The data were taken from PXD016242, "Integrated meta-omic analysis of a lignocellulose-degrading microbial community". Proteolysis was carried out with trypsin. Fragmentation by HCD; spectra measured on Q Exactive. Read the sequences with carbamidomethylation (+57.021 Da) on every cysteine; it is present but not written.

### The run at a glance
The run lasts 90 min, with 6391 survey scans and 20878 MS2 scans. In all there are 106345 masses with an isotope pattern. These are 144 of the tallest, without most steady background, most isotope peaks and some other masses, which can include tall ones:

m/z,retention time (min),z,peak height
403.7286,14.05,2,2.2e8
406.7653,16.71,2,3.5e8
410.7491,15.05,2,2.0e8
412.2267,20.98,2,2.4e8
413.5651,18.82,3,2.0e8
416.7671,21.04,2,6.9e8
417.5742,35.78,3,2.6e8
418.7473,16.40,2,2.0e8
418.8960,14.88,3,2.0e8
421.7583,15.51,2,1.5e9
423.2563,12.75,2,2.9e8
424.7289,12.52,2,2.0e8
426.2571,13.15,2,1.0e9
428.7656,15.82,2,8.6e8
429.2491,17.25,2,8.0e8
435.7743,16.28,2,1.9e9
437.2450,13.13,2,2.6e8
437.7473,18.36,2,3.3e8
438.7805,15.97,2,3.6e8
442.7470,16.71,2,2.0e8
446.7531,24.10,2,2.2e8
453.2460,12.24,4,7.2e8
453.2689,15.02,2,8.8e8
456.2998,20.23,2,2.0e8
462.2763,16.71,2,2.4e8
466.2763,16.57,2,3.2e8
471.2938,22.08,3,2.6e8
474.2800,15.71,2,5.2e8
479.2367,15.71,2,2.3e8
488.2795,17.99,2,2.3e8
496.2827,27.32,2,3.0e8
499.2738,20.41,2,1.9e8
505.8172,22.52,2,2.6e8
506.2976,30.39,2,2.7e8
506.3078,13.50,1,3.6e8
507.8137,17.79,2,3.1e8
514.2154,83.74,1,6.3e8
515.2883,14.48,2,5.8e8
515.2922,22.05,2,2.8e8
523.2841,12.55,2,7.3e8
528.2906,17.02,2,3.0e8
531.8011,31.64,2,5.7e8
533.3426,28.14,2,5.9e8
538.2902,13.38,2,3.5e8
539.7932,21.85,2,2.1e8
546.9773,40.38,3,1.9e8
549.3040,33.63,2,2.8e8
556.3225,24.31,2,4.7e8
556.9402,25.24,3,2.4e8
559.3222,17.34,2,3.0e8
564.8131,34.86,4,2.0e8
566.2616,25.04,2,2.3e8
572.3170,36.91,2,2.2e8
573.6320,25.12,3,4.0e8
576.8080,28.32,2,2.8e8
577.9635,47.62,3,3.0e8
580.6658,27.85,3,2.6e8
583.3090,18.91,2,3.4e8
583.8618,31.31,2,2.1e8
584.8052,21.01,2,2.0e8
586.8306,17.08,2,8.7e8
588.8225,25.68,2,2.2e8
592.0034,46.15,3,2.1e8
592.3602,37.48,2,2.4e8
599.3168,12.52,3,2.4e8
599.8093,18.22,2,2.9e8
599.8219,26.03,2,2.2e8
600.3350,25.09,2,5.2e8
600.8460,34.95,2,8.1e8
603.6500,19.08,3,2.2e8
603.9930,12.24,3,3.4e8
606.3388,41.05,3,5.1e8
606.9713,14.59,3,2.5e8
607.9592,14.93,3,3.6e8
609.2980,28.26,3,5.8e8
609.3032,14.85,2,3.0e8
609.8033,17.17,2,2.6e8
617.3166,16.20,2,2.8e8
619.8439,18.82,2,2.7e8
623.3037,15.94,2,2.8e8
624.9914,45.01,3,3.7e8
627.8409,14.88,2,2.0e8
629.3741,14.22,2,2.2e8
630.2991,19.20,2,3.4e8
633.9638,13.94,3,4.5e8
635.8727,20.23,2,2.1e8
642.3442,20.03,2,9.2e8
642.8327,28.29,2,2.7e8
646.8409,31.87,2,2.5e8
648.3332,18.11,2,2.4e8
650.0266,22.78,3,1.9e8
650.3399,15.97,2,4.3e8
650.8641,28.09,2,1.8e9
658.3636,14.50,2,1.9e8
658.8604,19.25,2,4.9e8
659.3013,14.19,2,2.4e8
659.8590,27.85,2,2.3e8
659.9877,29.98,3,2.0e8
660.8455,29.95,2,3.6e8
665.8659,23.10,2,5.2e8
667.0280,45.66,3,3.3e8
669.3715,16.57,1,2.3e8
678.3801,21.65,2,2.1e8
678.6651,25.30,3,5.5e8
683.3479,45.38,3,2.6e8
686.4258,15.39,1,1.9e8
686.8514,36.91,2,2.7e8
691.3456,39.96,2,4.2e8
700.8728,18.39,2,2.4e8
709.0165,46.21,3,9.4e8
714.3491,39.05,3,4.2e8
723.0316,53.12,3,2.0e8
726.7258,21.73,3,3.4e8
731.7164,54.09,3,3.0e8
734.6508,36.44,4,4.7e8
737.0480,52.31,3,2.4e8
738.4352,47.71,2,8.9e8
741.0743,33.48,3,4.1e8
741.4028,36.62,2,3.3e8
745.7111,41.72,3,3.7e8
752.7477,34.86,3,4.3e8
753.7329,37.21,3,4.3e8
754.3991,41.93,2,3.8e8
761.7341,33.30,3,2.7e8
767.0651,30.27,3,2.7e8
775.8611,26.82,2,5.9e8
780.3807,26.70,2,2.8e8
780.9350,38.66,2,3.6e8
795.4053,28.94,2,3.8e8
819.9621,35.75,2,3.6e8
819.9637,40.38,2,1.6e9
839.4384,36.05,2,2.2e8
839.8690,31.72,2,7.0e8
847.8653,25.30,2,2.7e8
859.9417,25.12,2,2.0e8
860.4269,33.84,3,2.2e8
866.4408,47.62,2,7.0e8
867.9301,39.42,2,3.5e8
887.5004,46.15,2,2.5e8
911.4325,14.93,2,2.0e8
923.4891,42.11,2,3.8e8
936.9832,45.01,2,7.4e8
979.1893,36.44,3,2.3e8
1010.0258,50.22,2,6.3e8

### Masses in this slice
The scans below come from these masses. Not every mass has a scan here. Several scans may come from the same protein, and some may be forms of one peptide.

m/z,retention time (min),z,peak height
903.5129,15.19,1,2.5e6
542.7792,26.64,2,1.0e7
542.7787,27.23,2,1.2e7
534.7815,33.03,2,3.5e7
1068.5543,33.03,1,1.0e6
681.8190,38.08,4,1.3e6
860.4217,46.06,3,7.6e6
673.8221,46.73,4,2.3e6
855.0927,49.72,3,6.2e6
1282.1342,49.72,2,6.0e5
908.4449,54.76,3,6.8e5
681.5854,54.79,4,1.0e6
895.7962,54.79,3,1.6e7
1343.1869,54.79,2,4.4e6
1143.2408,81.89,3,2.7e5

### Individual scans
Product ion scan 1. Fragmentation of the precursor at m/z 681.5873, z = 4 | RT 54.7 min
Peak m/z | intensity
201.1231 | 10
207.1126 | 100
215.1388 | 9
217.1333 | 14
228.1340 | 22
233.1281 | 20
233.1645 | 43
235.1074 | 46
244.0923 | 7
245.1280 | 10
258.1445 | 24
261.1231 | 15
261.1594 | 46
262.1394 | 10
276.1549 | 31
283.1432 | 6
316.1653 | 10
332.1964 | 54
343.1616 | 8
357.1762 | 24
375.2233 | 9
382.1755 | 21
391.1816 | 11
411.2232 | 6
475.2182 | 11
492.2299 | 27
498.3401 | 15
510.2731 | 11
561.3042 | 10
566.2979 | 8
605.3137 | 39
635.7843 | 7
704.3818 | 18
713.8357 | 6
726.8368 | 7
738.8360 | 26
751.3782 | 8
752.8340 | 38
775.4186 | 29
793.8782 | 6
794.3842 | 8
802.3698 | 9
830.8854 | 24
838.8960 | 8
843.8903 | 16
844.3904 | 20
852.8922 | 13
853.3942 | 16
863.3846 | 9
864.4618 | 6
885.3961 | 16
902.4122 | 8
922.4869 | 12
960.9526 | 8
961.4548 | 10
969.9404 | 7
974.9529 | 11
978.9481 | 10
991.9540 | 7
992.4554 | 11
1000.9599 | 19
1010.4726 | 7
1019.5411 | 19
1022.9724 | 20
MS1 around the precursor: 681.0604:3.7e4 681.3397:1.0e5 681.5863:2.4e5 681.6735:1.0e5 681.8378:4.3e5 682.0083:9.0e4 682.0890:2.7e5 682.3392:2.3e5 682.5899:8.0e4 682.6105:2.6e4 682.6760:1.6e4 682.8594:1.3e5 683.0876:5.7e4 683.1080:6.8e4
Assignments: 276.15: y2 +EK, 391.18: y3 +D, 492.23: y4 +T, 605.31: y5 +I, 704.38: y6 +V, 775.42: y7 +A, 922.49: y8 +F, 1019.54: y9 +P, 510.27: y9^2, 1022.97: y20^2, 235.11: b2 +AY, 382.18: b3 +F, 566.30: b5 +IA, 258.14: y2-18, 207.11: a2, 316.17: int(PFA), 332.20: int(FIA), 357.18: int(PTSA)
Matches: {"AYFIAIPTSAGTGSEVTPFAVITDEK with a potassium ion in place of a proton (+37.956 Da) (unlocalised)": "possible, 40%"}
From: Aldehyde-alcohol dehydrogenase (Cthe_0423, A3DCI2, Acetivibrio thermocellus), if the peptide is right

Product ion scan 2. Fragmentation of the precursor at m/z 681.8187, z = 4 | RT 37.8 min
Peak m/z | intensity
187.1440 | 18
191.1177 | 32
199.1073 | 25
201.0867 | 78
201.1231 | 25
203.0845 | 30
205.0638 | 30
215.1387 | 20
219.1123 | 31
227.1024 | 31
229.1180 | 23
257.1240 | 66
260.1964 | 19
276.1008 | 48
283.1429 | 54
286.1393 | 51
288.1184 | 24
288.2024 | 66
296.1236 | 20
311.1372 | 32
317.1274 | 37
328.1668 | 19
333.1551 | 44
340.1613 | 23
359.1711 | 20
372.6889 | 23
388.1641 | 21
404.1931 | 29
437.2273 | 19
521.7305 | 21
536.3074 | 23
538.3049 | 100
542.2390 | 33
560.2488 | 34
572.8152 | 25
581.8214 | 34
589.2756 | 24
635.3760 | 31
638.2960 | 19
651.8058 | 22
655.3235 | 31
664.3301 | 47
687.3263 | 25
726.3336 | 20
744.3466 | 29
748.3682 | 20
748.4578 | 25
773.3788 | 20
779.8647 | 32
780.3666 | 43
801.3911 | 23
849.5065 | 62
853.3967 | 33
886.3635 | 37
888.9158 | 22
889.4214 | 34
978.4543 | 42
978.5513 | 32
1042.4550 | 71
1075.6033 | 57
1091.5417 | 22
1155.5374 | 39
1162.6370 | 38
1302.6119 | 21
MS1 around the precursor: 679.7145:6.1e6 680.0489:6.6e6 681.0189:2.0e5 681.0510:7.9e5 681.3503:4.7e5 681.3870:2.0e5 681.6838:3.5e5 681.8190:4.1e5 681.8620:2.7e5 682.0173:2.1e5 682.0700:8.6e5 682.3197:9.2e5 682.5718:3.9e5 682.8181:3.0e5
Assignments: 589.28: y5, 726.33: y6 +H, 886.36: y7 +C, 296.12: y7^3, 1042.46: y9 +GV, 521.73: y9^2, 1155.54: y10 +L, 1302.61: y11 +F, 651.81: y11^2, 687.33: y12^2 +A, 744.35: y13^2 +N, 779.86: y14^2 +A, 853.40: y15^2 +F, 888.92: y16^2 +A, 203.08: b2 +MA, 317.13: b3 +N, 388.16: b4 +A, 560.25: b6 +AT, 801.39: b9 +IAG, 286.14: y5-18^2, 978.45: y9-64, 1091.54: y10-64, 542.24: b6-18, 655.32: b7-18, 257.12: int(ANA), 276.10: int(AGM[+15.9949]), 333.16: int(FAN), 404.19: int(AFAN), 780.37: y14^2 M+1, 889.42: y16^2 M+1
Matches: {"MANAATIAGM[+15.9949]AFANAFLGVCHSM[+15.9949]AHK": "confident, 99%"}
From: Aldehyde-alcohol dehydrogenase (Cthe_0423, A3DCI2, Acetivibrio thermocellus)

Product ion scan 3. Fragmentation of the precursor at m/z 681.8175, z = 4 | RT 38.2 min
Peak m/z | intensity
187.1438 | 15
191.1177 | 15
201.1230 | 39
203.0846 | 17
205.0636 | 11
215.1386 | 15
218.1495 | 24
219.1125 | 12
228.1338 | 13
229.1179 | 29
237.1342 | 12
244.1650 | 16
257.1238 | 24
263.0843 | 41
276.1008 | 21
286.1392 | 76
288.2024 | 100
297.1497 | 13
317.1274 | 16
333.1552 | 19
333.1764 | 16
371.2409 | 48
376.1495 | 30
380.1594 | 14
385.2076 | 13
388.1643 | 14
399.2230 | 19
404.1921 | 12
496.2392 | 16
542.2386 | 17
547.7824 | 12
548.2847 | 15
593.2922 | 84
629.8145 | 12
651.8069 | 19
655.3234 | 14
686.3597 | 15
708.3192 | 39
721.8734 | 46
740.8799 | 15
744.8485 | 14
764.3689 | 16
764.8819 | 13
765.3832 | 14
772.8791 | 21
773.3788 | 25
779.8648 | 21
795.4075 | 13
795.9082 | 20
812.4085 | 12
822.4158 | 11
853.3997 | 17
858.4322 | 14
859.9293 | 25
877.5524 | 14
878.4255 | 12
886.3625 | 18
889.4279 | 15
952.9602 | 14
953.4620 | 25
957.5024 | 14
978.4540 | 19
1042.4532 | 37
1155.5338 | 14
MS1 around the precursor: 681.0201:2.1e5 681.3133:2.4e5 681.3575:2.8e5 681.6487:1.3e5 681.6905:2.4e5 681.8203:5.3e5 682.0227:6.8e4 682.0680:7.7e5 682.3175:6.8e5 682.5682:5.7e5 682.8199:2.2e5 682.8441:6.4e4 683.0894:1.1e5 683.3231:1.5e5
Same precursor as scan 2 and at about the same time. Shared peaks include scan 2's b3, b4, y7, y9, y10, y11^2, y14^2 and y15^2.
Assignments: 886.36: y7, 1042.45: y9 +GV, 1155.53: y10 +L, 651.81: y11^2 +F, 779.86: y14^2 +ANA, 853.40: y15^2 +F, 203.08: b2 +MA, 317.13: b3 +N, 388.16: b4 +A, 286.14: y5-18^2, 708.32: y6-18, 978.45: y9-64, 542.24: b6-18, 655.32: b7-18, 257.12: int(ANA), 276.10: int(AGM[+15.9949]), 333.16: int(FAN), 404.19: int(AFAN)
Matches: {"MANAATIAGM[+15.9949]AFANAFLGVCHSM[+15.9949]AHK": "probable, 90%"}
From: Aldehyde-alcohol dehydrogenase (Cthe_0423, A3DCI2, Acetivibrio thermocellus)

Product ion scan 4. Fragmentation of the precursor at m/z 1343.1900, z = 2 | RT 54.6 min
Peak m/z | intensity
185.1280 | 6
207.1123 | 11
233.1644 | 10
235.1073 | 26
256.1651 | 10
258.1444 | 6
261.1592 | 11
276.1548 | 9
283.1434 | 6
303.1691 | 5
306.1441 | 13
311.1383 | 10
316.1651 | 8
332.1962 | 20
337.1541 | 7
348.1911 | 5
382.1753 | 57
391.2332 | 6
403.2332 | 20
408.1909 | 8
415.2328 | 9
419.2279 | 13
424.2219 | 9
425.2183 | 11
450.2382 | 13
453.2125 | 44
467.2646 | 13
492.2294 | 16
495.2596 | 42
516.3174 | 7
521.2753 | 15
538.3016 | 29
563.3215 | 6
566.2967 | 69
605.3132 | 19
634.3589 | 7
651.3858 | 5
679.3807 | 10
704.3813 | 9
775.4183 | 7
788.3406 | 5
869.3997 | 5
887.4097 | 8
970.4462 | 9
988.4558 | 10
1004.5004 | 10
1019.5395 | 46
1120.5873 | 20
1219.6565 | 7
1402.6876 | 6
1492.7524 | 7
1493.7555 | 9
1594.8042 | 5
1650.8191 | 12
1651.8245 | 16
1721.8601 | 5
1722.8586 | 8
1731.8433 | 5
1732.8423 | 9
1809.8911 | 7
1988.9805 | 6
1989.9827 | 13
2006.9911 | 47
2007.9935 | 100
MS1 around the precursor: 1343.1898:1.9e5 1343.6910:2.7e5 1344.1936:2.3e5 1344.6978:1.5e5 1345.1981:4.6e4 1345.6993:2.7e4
Assignments: 276.15: y2 +EK, 492.23: y4 +TD, 605.31: y5 +I, 704.38: y6 +V, 775.42: y7 +A, 1019.54: y9 +PF, 1120.59: y10 +T, 1219.66: y11 +V, 1492.75: y14 +GSE, 1650.82: y16 +GT, 1721.86: y17 +A, 2006.99: y20 +PTS, 235.11: b2 +AY, 382.18: b3 +F, 495.26: b4 +I, 566.30: b5 +A, 679.38: b6 +I, 258.14: y2-18, 1988.98: y20-18, 207.11: a2, 467.26: a4, 538.30: a5, 651.39: a6, 185.13: int(IA), 233.16: int(FI-28), 261.16: int(FI), 283.14: int(YF-28), 311.14: int(YF), 316.17: int(PFA), 332.20: int(FIA), 415.23: int(PFAV), 424.22: int(YFI), 1493.76: y14 M+1, 1651.82: y16 M+1, 1722.86: y17 M+1, 1989.98: y20-18 M+1, 2007.99: y20 M+1
Matches: {"AYFIAIPTSAGTGSEVTPFAVITDEK": "confident, 99%"}
From: Aldehyde-alcohol dehydrogenase (Cthe_0423, A3DCI2, Acetivibrio thermocellus)

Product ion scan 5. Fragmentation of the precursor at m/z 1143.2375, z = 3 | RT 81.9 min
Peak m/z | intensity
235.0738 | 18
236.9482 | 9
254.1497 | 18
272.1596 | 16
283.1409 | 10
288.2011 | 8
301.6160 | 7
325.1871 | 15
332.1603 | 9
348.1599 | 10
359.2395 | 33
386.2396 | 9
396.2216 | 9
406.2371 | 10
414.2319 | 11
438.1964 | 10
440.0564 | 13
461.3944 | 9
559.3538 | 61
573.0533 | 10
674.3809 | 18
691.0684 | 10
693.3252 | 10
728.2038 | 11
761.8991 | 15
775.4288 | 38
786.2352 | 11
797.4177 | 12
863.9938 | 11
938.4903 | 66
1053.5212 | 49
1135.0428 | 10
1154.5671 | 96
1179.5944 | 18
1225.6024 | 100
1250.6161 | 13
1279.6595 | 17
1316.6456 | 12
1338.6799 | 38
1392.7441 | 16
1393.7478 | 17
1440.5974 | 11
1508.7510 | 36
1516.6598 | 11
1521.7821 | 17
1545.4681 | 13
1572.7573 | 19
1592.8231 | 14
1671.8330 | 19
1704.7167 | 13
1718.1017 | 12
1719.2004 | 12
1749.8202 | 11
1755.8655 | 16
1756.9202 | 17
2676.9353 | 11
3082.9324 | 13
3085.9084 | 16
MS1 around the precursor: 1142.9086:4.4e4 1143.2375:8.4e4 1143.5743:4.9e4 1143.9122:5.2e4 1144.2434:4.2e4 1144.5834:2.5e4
Assignments: 288.20: y2 +LR, 359.24: y3 +A, 559.35: y5 +SL, 674.38: y6 +D, 775.43: y7 +T, 938.49: y8 +Y, 1053.52: y9 +D, 1154.57: y10 +T, 1225.60: y11 +A, 1338.68: y12 +L, 1572.76: y14 +SM[+15.9949], 1671.83: y15 +V, 272.16: b3 +GLT, 414.23: b5 +AA, 1279.66: b14, 1392.74: b15 +L, 1521.78: b16 +E, 1592.82: b17 +A, 1508.75: y14-64, 254.15: b3-18, 325.19: b4-18, 396.22: b5-18, 386.24: a5, 235.07: int(SM[+15.9949]), 332.16: int(M[+15.9949]LA), 348.16: int(SM[+15.9949]L), 1393.75: b15 M+1
Matches: {"GLTAASGIDALTHALEAYVSM[+15.9949]LATDYTDSLALR picked at isotope +1": "confident, 99%"}
From: Aldehyde-alcohol dehydrogenase (Cthe_0423, A3DCI2, Acetivibrio thermocellus)

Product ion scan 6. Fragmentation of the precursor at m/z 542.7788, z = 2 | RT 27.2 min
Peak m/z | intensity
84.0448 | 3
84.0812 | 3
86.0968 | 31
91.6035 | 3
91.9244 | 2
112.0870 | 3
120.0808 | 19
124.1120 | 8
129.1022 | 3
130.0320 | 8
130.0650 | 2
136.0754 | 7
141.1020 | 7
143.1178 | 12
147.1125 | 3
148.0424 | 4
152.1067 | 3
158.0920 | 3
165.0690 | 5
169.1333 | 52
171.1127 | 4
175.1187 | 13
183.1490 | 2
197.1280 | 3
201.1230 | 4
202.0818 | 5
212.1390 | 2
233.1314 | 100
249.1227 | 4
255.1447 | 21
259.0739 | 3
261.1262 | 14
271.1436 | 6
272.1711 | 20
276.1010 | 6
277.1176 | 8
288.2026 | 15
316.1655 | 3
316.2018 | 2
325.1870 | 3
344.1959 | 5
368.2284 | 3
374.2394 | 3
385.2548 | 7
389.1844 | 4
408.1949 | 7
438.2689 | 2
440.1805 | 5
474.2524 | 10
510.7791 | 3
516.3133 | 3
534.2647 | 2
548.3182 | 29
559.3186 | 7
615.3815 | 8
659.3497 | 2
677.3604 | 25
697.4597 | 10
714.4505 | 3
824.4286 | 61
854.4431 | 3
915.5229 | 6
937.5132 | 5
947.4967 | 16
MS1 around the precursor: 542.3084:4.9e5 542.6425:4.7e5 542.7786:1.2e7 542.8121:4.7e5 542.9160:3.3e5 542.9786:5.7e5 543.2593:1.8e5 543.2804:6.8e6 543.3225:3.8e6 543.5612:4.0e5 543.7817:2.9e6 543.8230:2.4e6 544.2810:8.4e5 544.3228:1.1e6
Assignments: 175.12: y1 +R, 272.17: y2 +P, 385.25: y3 +L, 548.32: y4 +Y, 677.36: y5 +E, 824.43: y6 +F, 937.51: y7 +I, 261.13: b2 +M[+15.9949]I, 408.19: b3 +F, 158.09: y1-17, 255.14: y2-17, 368.23: y3-17, 659.35: y5-18, 197.13: b2-64, 344.20: b3-64, 233.13: a2, 510.78: p-64^2, 534.26: p-17^2, 249.12: int(FE-28), 277.12: int(FE), 440.18: int(FEY), 84.04: imm(E-18), 86.10: imm(L/I), 112.09: imm(R-17), 120.08: imm(F), 136.08: imm(Y)
Matches: {"M[+15.9949]IFEYLPR": "confident, 99%"}
From: Aldehyde-alcohol dehydrogenase (Cthe_0423, A3DCI2, Acetivibrio thermocellus)
Further peaks fit a co-eluting peptide: GISNVVLDIR, charge 2, m/z 543.32; its peaks: 171.11: b2, 288.20: y2, 516.31: y4, 615.38: y5, 714.45: y6, 915.52: y8

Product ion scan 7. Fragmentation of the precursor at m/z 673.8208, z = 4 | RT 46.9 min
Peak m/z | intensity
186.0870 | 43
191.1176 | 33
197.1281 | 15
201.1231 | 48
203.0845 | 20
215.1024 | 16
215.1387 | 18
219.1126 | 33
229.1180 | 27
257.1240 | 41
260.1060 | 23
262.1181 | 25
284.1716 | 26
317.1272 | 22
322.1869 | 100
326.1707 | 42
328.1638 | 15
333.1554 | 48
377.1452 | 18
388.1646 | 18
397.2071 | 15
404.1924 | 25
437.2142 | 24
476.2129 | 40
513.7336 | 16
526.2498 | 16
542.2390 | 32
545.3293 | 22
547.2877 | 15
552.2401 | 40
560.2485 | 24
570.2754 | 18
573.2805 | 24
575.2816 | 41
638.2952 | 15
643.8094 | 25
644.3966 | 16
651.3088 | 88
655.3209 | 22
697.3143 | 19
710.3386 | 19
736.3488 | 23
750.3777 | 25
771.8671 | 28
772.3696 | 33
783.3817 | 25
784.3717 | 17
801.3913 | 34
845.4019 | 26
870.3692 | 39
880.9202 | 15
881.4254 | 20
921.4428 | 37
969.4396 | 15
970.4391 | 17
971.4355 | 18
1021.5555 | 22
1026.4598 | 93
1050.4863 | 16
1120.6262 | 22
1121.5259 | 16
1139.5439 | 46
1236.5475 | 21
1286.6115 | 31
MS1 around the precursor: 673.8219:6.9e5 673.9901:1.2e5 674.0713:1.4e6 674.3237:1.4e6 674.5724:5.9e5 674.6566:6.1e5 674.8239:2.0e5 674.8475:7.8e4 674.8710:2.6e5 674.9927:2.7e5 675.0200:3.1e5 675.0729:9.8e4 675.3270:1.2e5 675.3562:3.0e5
Relative to scan 3, this peptide measures about 31.99 Da lighter. The peaks in common include scan 3's b2, b3 and b4.
Assignments: 284.17: y2 +HK, 573.28: y5 +SMA, 710.34: y6 +H, 870.37: y7 +C, 969.44: y8 +V, 1026.46: y9 +G, 513.73: y9^2, 1139.54: y10 +L, 570.28: y10^2, 1286.61: y11 +F, 643.81: y11^2, 736.35: y13^2 +NA, 771.87: y14^2 +A, 845.40: y15^2 +F, 880.92: y16^2 +A, 203.08: b2 +MA, 317.13: b3 +N, 388.16: b4 +A, 560.25: b6 +AT, 801.39: b9 +IAG, 476.21: y8-18^2, 1121.53: y10-18, 542.24: b6-18, 655.32: b7-18, 783.38: b9-18, 784.37: b9-17, 257.12: int(ANA), 260.11: int(AGM), 328.16: int(ANAA), 333.16: int(FAN), 404.19: int(AFAN), 772.37: y14^2 M+1, 881.43: y16^2 M+1, 970.44: y8 M+1, 971.44: y8 M+2
Matches: {"MANAATIAGMAFANAFLGVCHSMAHK": "confident, 99%"}
From: Aldehyde-alcohol dehydrogenase (Cthe_0423, A3DCI2, Acetivibrio thermocellus)
Further peaks fit a co-eluting peptide: VDFNVPLDAEGNVVDDFR, charge 3, m/z 674.32; its peaks: 215.10: b2, 322.19: y2, 437.21: y3, 552.24: y4, 575.28: b5, 651.31: y5, 750.38: y6, 921.44: y8, 1050.49: y9, 1236.55: y11

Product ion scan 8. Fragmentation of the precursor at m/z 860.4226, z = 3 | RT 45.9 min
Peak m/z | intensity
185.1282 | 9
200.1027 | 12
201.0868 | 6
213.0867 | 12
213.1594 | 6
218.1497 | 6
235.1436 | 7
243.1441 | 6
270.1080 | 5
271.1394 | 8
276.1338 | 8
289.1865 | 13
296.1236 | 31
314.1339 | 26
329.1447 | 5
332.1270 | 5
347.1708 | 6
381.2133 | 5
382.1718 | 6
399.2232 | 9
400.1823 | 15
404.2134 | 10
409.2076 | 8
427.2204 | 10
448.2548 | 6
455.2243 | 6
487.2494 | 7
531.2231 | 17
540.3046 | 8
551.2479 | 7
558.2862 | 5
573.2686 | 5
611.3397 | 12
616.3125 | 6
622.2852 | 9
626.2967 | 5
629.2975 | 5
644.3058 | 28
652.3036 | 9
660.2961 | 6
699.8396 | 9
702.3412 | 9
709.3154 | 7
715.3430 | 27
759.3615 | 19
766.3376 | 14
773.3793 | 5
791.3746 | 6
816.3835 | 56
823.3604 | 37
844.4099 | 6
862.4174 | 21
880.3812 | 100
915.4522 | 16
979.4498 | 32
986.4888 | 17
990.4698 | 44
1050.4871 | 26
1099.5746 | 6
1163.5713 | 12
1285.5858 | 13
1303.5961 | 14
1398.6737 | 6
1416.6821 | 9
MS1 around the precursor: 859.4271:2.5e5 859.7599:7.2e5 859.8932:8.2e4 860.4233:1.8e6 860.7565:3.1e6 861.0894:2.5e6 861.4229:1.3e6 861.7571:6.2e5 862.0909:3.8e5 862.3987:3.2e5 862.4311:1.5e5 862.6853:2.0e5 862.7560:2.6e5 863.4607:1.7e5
Assignments: 218.15: y2 +AK, 289.19: y3 +A, 404.21: y4 +D, 551.25: y5 +M[+15.9949], 622.29: y6 +A, 709.32: y7 +S, 766.34: y8 +G, 823.36: y9 +G, 880.38: y10 +G, 979.45: y11 +V, 1050.49: y12 +A, 1163.57: y13 +I, 200.10: b3 +AGA, 271.14: b4 +A, 400.18: b5 +E, 531.22: b6 +M, 644.31: b7 +L, 715.34: b8 +A, 862.42: b9 +F, 990.47: b10 +Q, 1303.60: b13 +PDT, 1416.68: b14 +I, 487.25: y5-64, 558.29: y6-64, 702.34: y8-64, 759.36: y9-64, 816.38: y10-64, 915.45: y11-64, 986.49: y12-64, 1099.57: y13-64, 382.17: b5-18, 626.30: b7-18, 1285.59: b13-18, 1398.67: b14-18, 243.14: a4, 616.31: a7, 185.13: int(LA), 201.09: int(AE), 213.09: int(PD), 276.13: int(FQ), 296.12: int(PDT-18), 314.13: int(PDT), 329.14: int(GAAE), 332.13: int(AEM), 347.17: int(AFQ), 427.22: int(PDTI), 540.30: int(PDTII), 611.34: int(PDTIIA)
Matches: {"AGAAEMLAFQPDTIIAVGGGSAM[+15.9949]DAAK": "confident, 99%"}
From: Aldehyde-alcohol dehydrogenase (Cthe_0423, A3DCI2, Acetivibrio thermocellus)

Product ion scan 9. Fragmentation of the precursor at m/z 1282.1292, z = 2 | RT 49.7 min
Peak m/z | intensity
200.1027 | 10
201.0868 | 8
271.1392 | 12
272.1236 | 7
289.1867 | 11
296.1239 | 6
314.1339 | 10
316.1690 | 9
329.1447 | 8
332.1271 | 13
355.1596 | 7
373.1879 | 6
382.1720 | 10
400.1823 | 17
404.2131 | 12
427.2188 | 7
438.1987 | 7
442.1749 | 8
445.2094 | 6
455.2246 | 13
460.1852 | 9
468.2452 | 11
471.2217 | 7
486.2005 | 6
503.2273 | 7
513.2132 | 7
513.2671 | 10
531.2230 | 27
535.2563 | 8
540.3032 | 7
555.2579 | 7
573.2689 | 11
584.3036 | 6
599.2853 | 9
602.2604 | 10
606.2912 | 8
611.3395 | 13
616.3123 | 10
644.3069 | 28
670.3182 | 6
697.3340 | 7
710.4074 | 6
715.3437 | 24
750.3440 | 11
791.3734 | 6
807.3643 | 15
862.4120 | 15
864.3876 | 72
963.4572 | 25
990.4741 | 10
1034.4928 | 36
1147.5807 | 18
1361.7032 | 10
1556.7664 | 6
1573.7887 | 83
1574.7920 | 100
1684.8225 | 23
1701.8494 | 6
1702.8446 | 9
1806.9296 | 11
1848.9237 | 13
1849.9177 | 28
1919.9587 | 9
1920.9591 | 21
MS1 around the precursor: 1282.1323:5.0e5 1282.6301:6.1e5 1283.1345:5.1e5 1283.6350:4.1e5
Relative to scan 8, the neutral mass is about 16.00 Da lighter. The peaks in common include that scan's b5, b6, b7, b8, b9, b10, y3 and y4. Shifted by that mass: scan 8's y5 to 535.26, y6 to 606.29, y8 to 750.34, y9 to 807.36, y10 to 864.39.
Assignments: 289.19: y3 +AAK, 404.21: y4 +D, 535.26: y5 +M, 606.29: y6 +A, 750.34: y8 +GS, 807.36: y9 +G, 864.39: y10 +G, 963.46: y11 +V, 1034.49: y12 +A, 1147.58: y13 +I, 1361.70: y15 +TI, 1573.79: y17 +PD, 1701.85: y18 +Q, 1848.92: y19 +F, 1919.96: y20 +A, 200.10: b3 +AGA, 271.14: b4 +A, 400.18: b5 +E, 531.22: b6 +M, 644.31: b7 +L, 715.34: b8 +A, 862.41: b9 +F, 990.47: b10 +Q, 1556.77: y17-17, 1684.82: y18-17, 382.17: b5-18, 513.21: b6-18, 697.33: b8-18, 503.23: a6, 616.31: a7, 201.09: int(AE), 272.12: int(AAE), 296.12: int(PDT-18), 314.13: int(PDT), 316.17: int(MLA), 329.14: int(GAAE), 332.13: int(AEM), 373.19: int(FQP), 427.22: int(PDTI), 445.21: int(AEML), 540.30: int(PDTII), 611.34: int(PDTIIA), 1574.79: y17 M+1, 1702.84: y18 M+1, 1849.92: y19 M+1
Matches: {"AGAAEMLAFQPDTIIAVGGGSAMDAAK": "confident, 99%"}
From: Aldehyde-alcohol dehydrogenase (Cthe_0423, A3DCI2, Acetivibrio thermocellus)

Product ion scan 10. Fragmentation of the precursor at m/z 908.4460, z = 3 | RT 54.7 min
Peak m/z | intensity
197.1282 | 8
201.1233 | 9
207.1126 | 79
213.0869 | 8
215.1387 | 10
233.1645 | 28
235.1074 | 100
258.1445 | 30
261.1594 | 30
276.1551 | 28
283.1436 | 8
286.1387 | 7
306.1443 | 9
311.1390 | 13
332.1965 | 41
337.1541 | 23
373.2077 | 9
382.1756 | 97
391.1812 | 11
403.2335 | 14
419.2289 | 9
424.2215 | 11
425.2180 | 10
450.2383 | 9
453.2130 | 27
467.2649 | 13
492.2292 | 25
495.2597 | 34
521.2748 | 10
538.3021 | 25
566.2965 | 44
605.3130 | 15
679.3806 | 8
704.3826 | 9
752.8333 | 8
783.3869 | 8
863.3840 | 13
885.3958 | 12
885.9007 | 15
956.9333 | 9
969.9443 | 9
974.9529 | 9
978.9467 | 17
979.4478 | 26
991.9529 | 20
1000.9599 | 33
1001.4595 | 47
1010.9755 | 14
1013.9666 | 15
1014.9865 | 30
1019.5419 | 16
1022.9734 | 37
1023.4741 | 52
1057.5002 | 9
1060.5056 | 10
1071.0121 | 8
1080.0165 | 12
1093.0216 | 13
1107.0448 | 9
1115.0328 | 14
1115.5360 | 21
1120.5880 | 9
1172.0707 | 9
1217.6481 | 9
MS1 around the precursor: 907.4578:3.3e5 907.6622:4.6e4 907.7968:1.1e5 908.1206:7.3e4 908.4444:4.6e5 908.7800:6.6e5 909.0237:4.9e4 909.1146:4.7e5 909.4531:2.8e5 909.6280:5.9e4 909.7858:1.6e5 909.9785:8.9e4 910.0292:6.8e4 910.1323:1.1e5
Assignments: 276.16: y2 +EK, 391.18: y3 +D, 492.23: y4 +T, 605.31: y5 +I, 704.38: y6 +V, 1019.54: y9 +PFA, 1120.59: y10 +T, 1022.97: y20^2, 1115.03: y22^2 +AI, 235.11: b2 +AY, 382.18: b3 +F, 495.26: b4 +I, 566.30: b5 +A, 679.38: b6 +I, 258.14: y2-18, 1013.97: y20-18^2, 1071.01: y21-17^2, 207.11: a2, 467.26: a4, 538.30: a5, 197.13: int(IT-18), 201.12: int(VT), 215.14: int(IT), 233.16: int(FI-28), 261.16: int(FI), 283.14: int(YF-28), 286.14: int(PTS), 311.14: int(YF), 332.20: int(FIA), 424.22: int(YFI), 1023.47: y20^2 M+1, 1115.54: y22^2 M+1
Matches: {"AYFIAIPTSAGTGSEVTPFAVITDEK, carrying a potassium ion in place of a proton (+37.956 Da) at an undetermined site": "possible, 40%"}
From: Aldehyde-alcohol dehydrogenase (Cthe_0423, A3DCI2, Acetivibrio thermocellus), if the peptide is right

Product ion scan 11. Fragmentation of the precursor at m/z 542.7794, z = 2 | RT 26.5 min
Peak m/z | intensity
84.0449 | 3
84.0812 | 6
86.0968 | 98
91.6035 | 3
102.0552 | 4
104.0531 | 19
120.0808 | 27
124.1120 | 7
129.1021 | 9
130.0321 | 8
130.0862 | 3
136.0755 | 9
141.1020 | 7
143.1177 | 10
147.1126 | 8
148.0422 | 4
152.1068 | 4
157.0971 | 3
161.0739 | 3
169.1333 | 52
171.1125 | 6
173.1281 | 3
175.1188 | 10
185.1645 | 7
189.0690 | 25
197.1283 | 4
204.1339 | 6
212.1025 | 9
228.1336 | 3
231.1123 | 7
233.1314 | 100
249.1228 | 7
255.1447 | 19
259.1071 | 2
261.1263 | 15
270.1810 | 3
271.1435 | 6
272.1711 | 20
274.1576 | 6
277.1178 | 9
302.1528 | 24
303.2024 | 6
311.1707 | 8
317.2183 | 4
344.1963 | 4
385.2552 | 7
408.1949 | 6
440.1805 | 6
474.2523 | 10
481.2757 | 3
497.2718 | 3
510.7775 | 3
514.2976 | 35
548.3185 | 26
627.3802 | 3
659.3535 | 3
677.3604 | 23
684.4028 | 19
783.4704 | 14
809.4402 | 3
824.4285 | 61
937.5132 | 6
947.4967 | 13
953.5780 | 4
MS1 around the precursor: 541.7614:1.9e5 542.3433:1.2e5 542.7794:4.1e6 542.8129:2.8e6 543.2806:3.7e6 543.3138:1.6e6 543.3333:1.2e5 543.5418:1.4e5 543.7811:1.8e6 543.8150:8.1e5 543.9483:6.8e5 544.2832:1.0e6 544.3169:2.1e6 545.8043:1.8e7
The same precursor as scan 6. Recurring here: that scan's b3, y1, y2, y3, y4, y5, y6 and y7.
Assignments: 175.12: y1 +R, 272.17: y2 +P, 385.26: y3 +L, 548.32: y4 +Y, 677.36: y5 +E, 824.43: y6 +F, 937.51: y7 +I, 261.13: b2 +M[+15.9949]I, 408.19: b3 +F, 255.14: y2-17, 659.35: y5-18, 197.13: b2-64, 344.20: b3-64, 233.13: a2, 510.78: p-64^2, 249.12: int(FE-28), 259.11: int(FE-18), 277.12: int(FE), 440.18: int(FEY), 84.04: imm(E-18), 86.10: imm(L/I), 102.06: imm(E), 104.05: imm(M), 120.08: imm(F), 136.08: imm(Y)
Matches: {"M[+15.9949]IFEYLPR": "confident, 99%"}
From: Aldehyde-alcohol dehydrogenase (Cthe_0423, A3DCI2, Acetivibrio thermocellus)
Further peaks fit a co-eluting peptide: MGIVGLPNVGK, charge 2, m/z 542.81; its peaks: 147.11: y1, 189.07: b2, 204.13: y2, 302.15: b3, 303.20: y3, 514.30: y5, 627.38: y6, 684.40: y7, 783.47: y8, 953.58: y10

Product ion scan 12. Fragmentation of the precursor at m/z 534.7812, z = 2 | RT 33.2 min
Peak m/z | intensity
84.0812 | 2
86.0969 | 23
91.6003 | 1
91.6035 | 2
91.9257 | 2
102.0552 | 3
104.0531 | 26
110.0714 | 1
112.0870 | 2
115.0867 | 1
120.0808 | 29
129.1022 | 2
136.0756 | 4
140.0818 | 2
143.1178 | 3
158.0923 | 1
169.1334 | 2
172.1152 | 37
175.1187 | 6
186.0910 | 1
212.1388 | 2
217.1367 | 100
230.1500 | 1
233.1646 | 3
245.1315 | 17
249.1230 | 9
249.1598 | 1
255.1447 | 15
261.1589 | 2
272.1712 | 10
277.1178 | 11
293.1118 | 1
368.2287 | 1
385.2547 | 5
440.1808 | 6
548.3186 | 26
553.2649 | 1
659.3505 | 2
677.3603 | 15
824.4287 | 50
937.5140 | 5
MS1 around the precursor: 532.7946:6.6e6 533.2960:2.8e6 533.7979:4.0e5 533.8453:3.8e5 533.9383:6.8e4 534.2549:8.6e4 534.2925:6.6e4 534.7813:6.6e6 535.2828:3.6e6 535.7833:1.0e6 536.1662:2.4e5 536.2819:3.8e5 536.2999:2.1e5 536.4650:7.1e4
Against scan 6, the neutral mass is about 16.00 Da lighter. Shared peaks include that scan's y1, y2, y3, y4, y5, y6 and y7. Shifted by that mass: scan 6's b2 to 245.13.
Assignments: 175.12: y1 +R, 272.17: y2 +P, 385.25: y3 +L, 548.32: y4 +Y, 677.36: y5 +E, 824.43: y6 +F, 937.51: y7 +I, 245.13: b2 +MI, 158.09: y1-17, 255.14: y2-17, 368.23: y3-17, 659.35: y5-18, 217.14: a2, 233.16: int(IF-28), 249.12: int(FE-28), 261.16: int(IF), 277.12: int(FE), 293.11: int(EY), 440.18: int(FEY), 553.26: int(IFEY), 86.10: imm(L/I), 102.06: imm(E), 104.05: imm(M), 112.09: imm(R-17), 120.08: imm(F), 136.08: imm(Y)
Matches: {"MIFEYLPR": "confident, 99%"}
From: Aldehyde-alcohol dehydrogenase (Cthe_0423, A3DCI2, Acetivibrio thermocellus)

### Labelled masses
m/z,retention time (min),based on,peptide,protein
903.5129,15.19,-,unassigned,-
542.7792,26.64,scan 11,M[+15.9949]IFEYLPR,Aldehyde-alcohol dehydrogenase (A3DCI2)
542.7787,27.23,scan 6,M[+15.9949]IFEYLPR,Aldehyde-alcohol dehydrogenase (A3DCI2)
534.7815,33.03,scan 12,MIFEYLPR,Aldehyde-alcohol dehydrogenase (A3DCI2)
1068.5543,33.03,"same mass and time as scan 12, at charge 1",MIFEYLPR,Aldehyde-alcohol dehydrogenase (A3DCI2)
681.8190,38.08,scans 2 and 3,MANAATIAGM[+15.9949]AFANAFLGVCHSM[+15.9949]AHK,Aldehyde-alcohol dehydrogenase (A3DCI2)
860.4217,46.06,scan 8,AGAAEMLAFQPDTIIAVGGGSAM[+15.9949]DAAK,Aldehyde-alcohol dehydrogenase (A3DCI2)
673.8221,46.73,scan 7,MANAATIAGMAFANAFLGVCHSMAHK,Aldehyde-alcohol dehydrogenase (A3DCI2)
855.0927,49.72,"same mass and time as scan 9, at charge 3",AGAAEMLAFQPDTIIAVGGGSAMDAAK,Aldehyde-alcohol dehydrogenase (A3DCI2)
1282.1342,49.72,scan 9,AGAAEMLAFQPDTIIAVGGGSAMDAAK,Aldehyde-alcohol dehydrogenase (A3DCI2)
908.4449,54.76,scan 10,AYFIAIPTSAGTGSEVTPFAVITDEK with a potassium ion in place of a proton (+37.956 Da) (unlocalised) (only a guess),"Aldehyde-alcohol dehydrogenase (A3DCI2), if the peptide is right"
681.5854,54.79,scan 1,"AYFIAIPTSAGTGSEVTPFAVITDEK plus a potassium ion in place of a proton (+37.956 Da), site not determined (only a guess)","Aldehyde-alcohol dehydrogenase (A3DCI2), if the peptide is right"
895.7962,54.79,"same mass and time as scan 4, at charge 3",AYFIAIPTSAGTGSEVTPFAVITDEK,Aldehyde-alcohol dehydrogenase (A3DCI2)
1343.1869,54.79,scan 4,AYFIAIPTSAGTGSEVTPFAVITDEK,Aldehyde-alcohol dehydrogenase (A3DCI2)
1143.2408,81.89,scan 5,GLTAASGIDALTHALEAYVSM[+15.9949]LATDYTDSLALR picked at isotope +1,Aldehyde-alcohol dehydrogenase (A3DCI2)

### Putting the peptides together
- Scans 2, 3, 4, 5, 6, 7, 8, 9, 11 and 12: 5 peptides of Aldehyde-alcohol dehydrogenase (Cthe_0423, A3DCI2, Acetivibrio thermocellus). These scans cover residues 534-560, 597-622, 652-684, 688-695 and 710-735 of its 873 residues. Scans 1 and 10 may belong here too.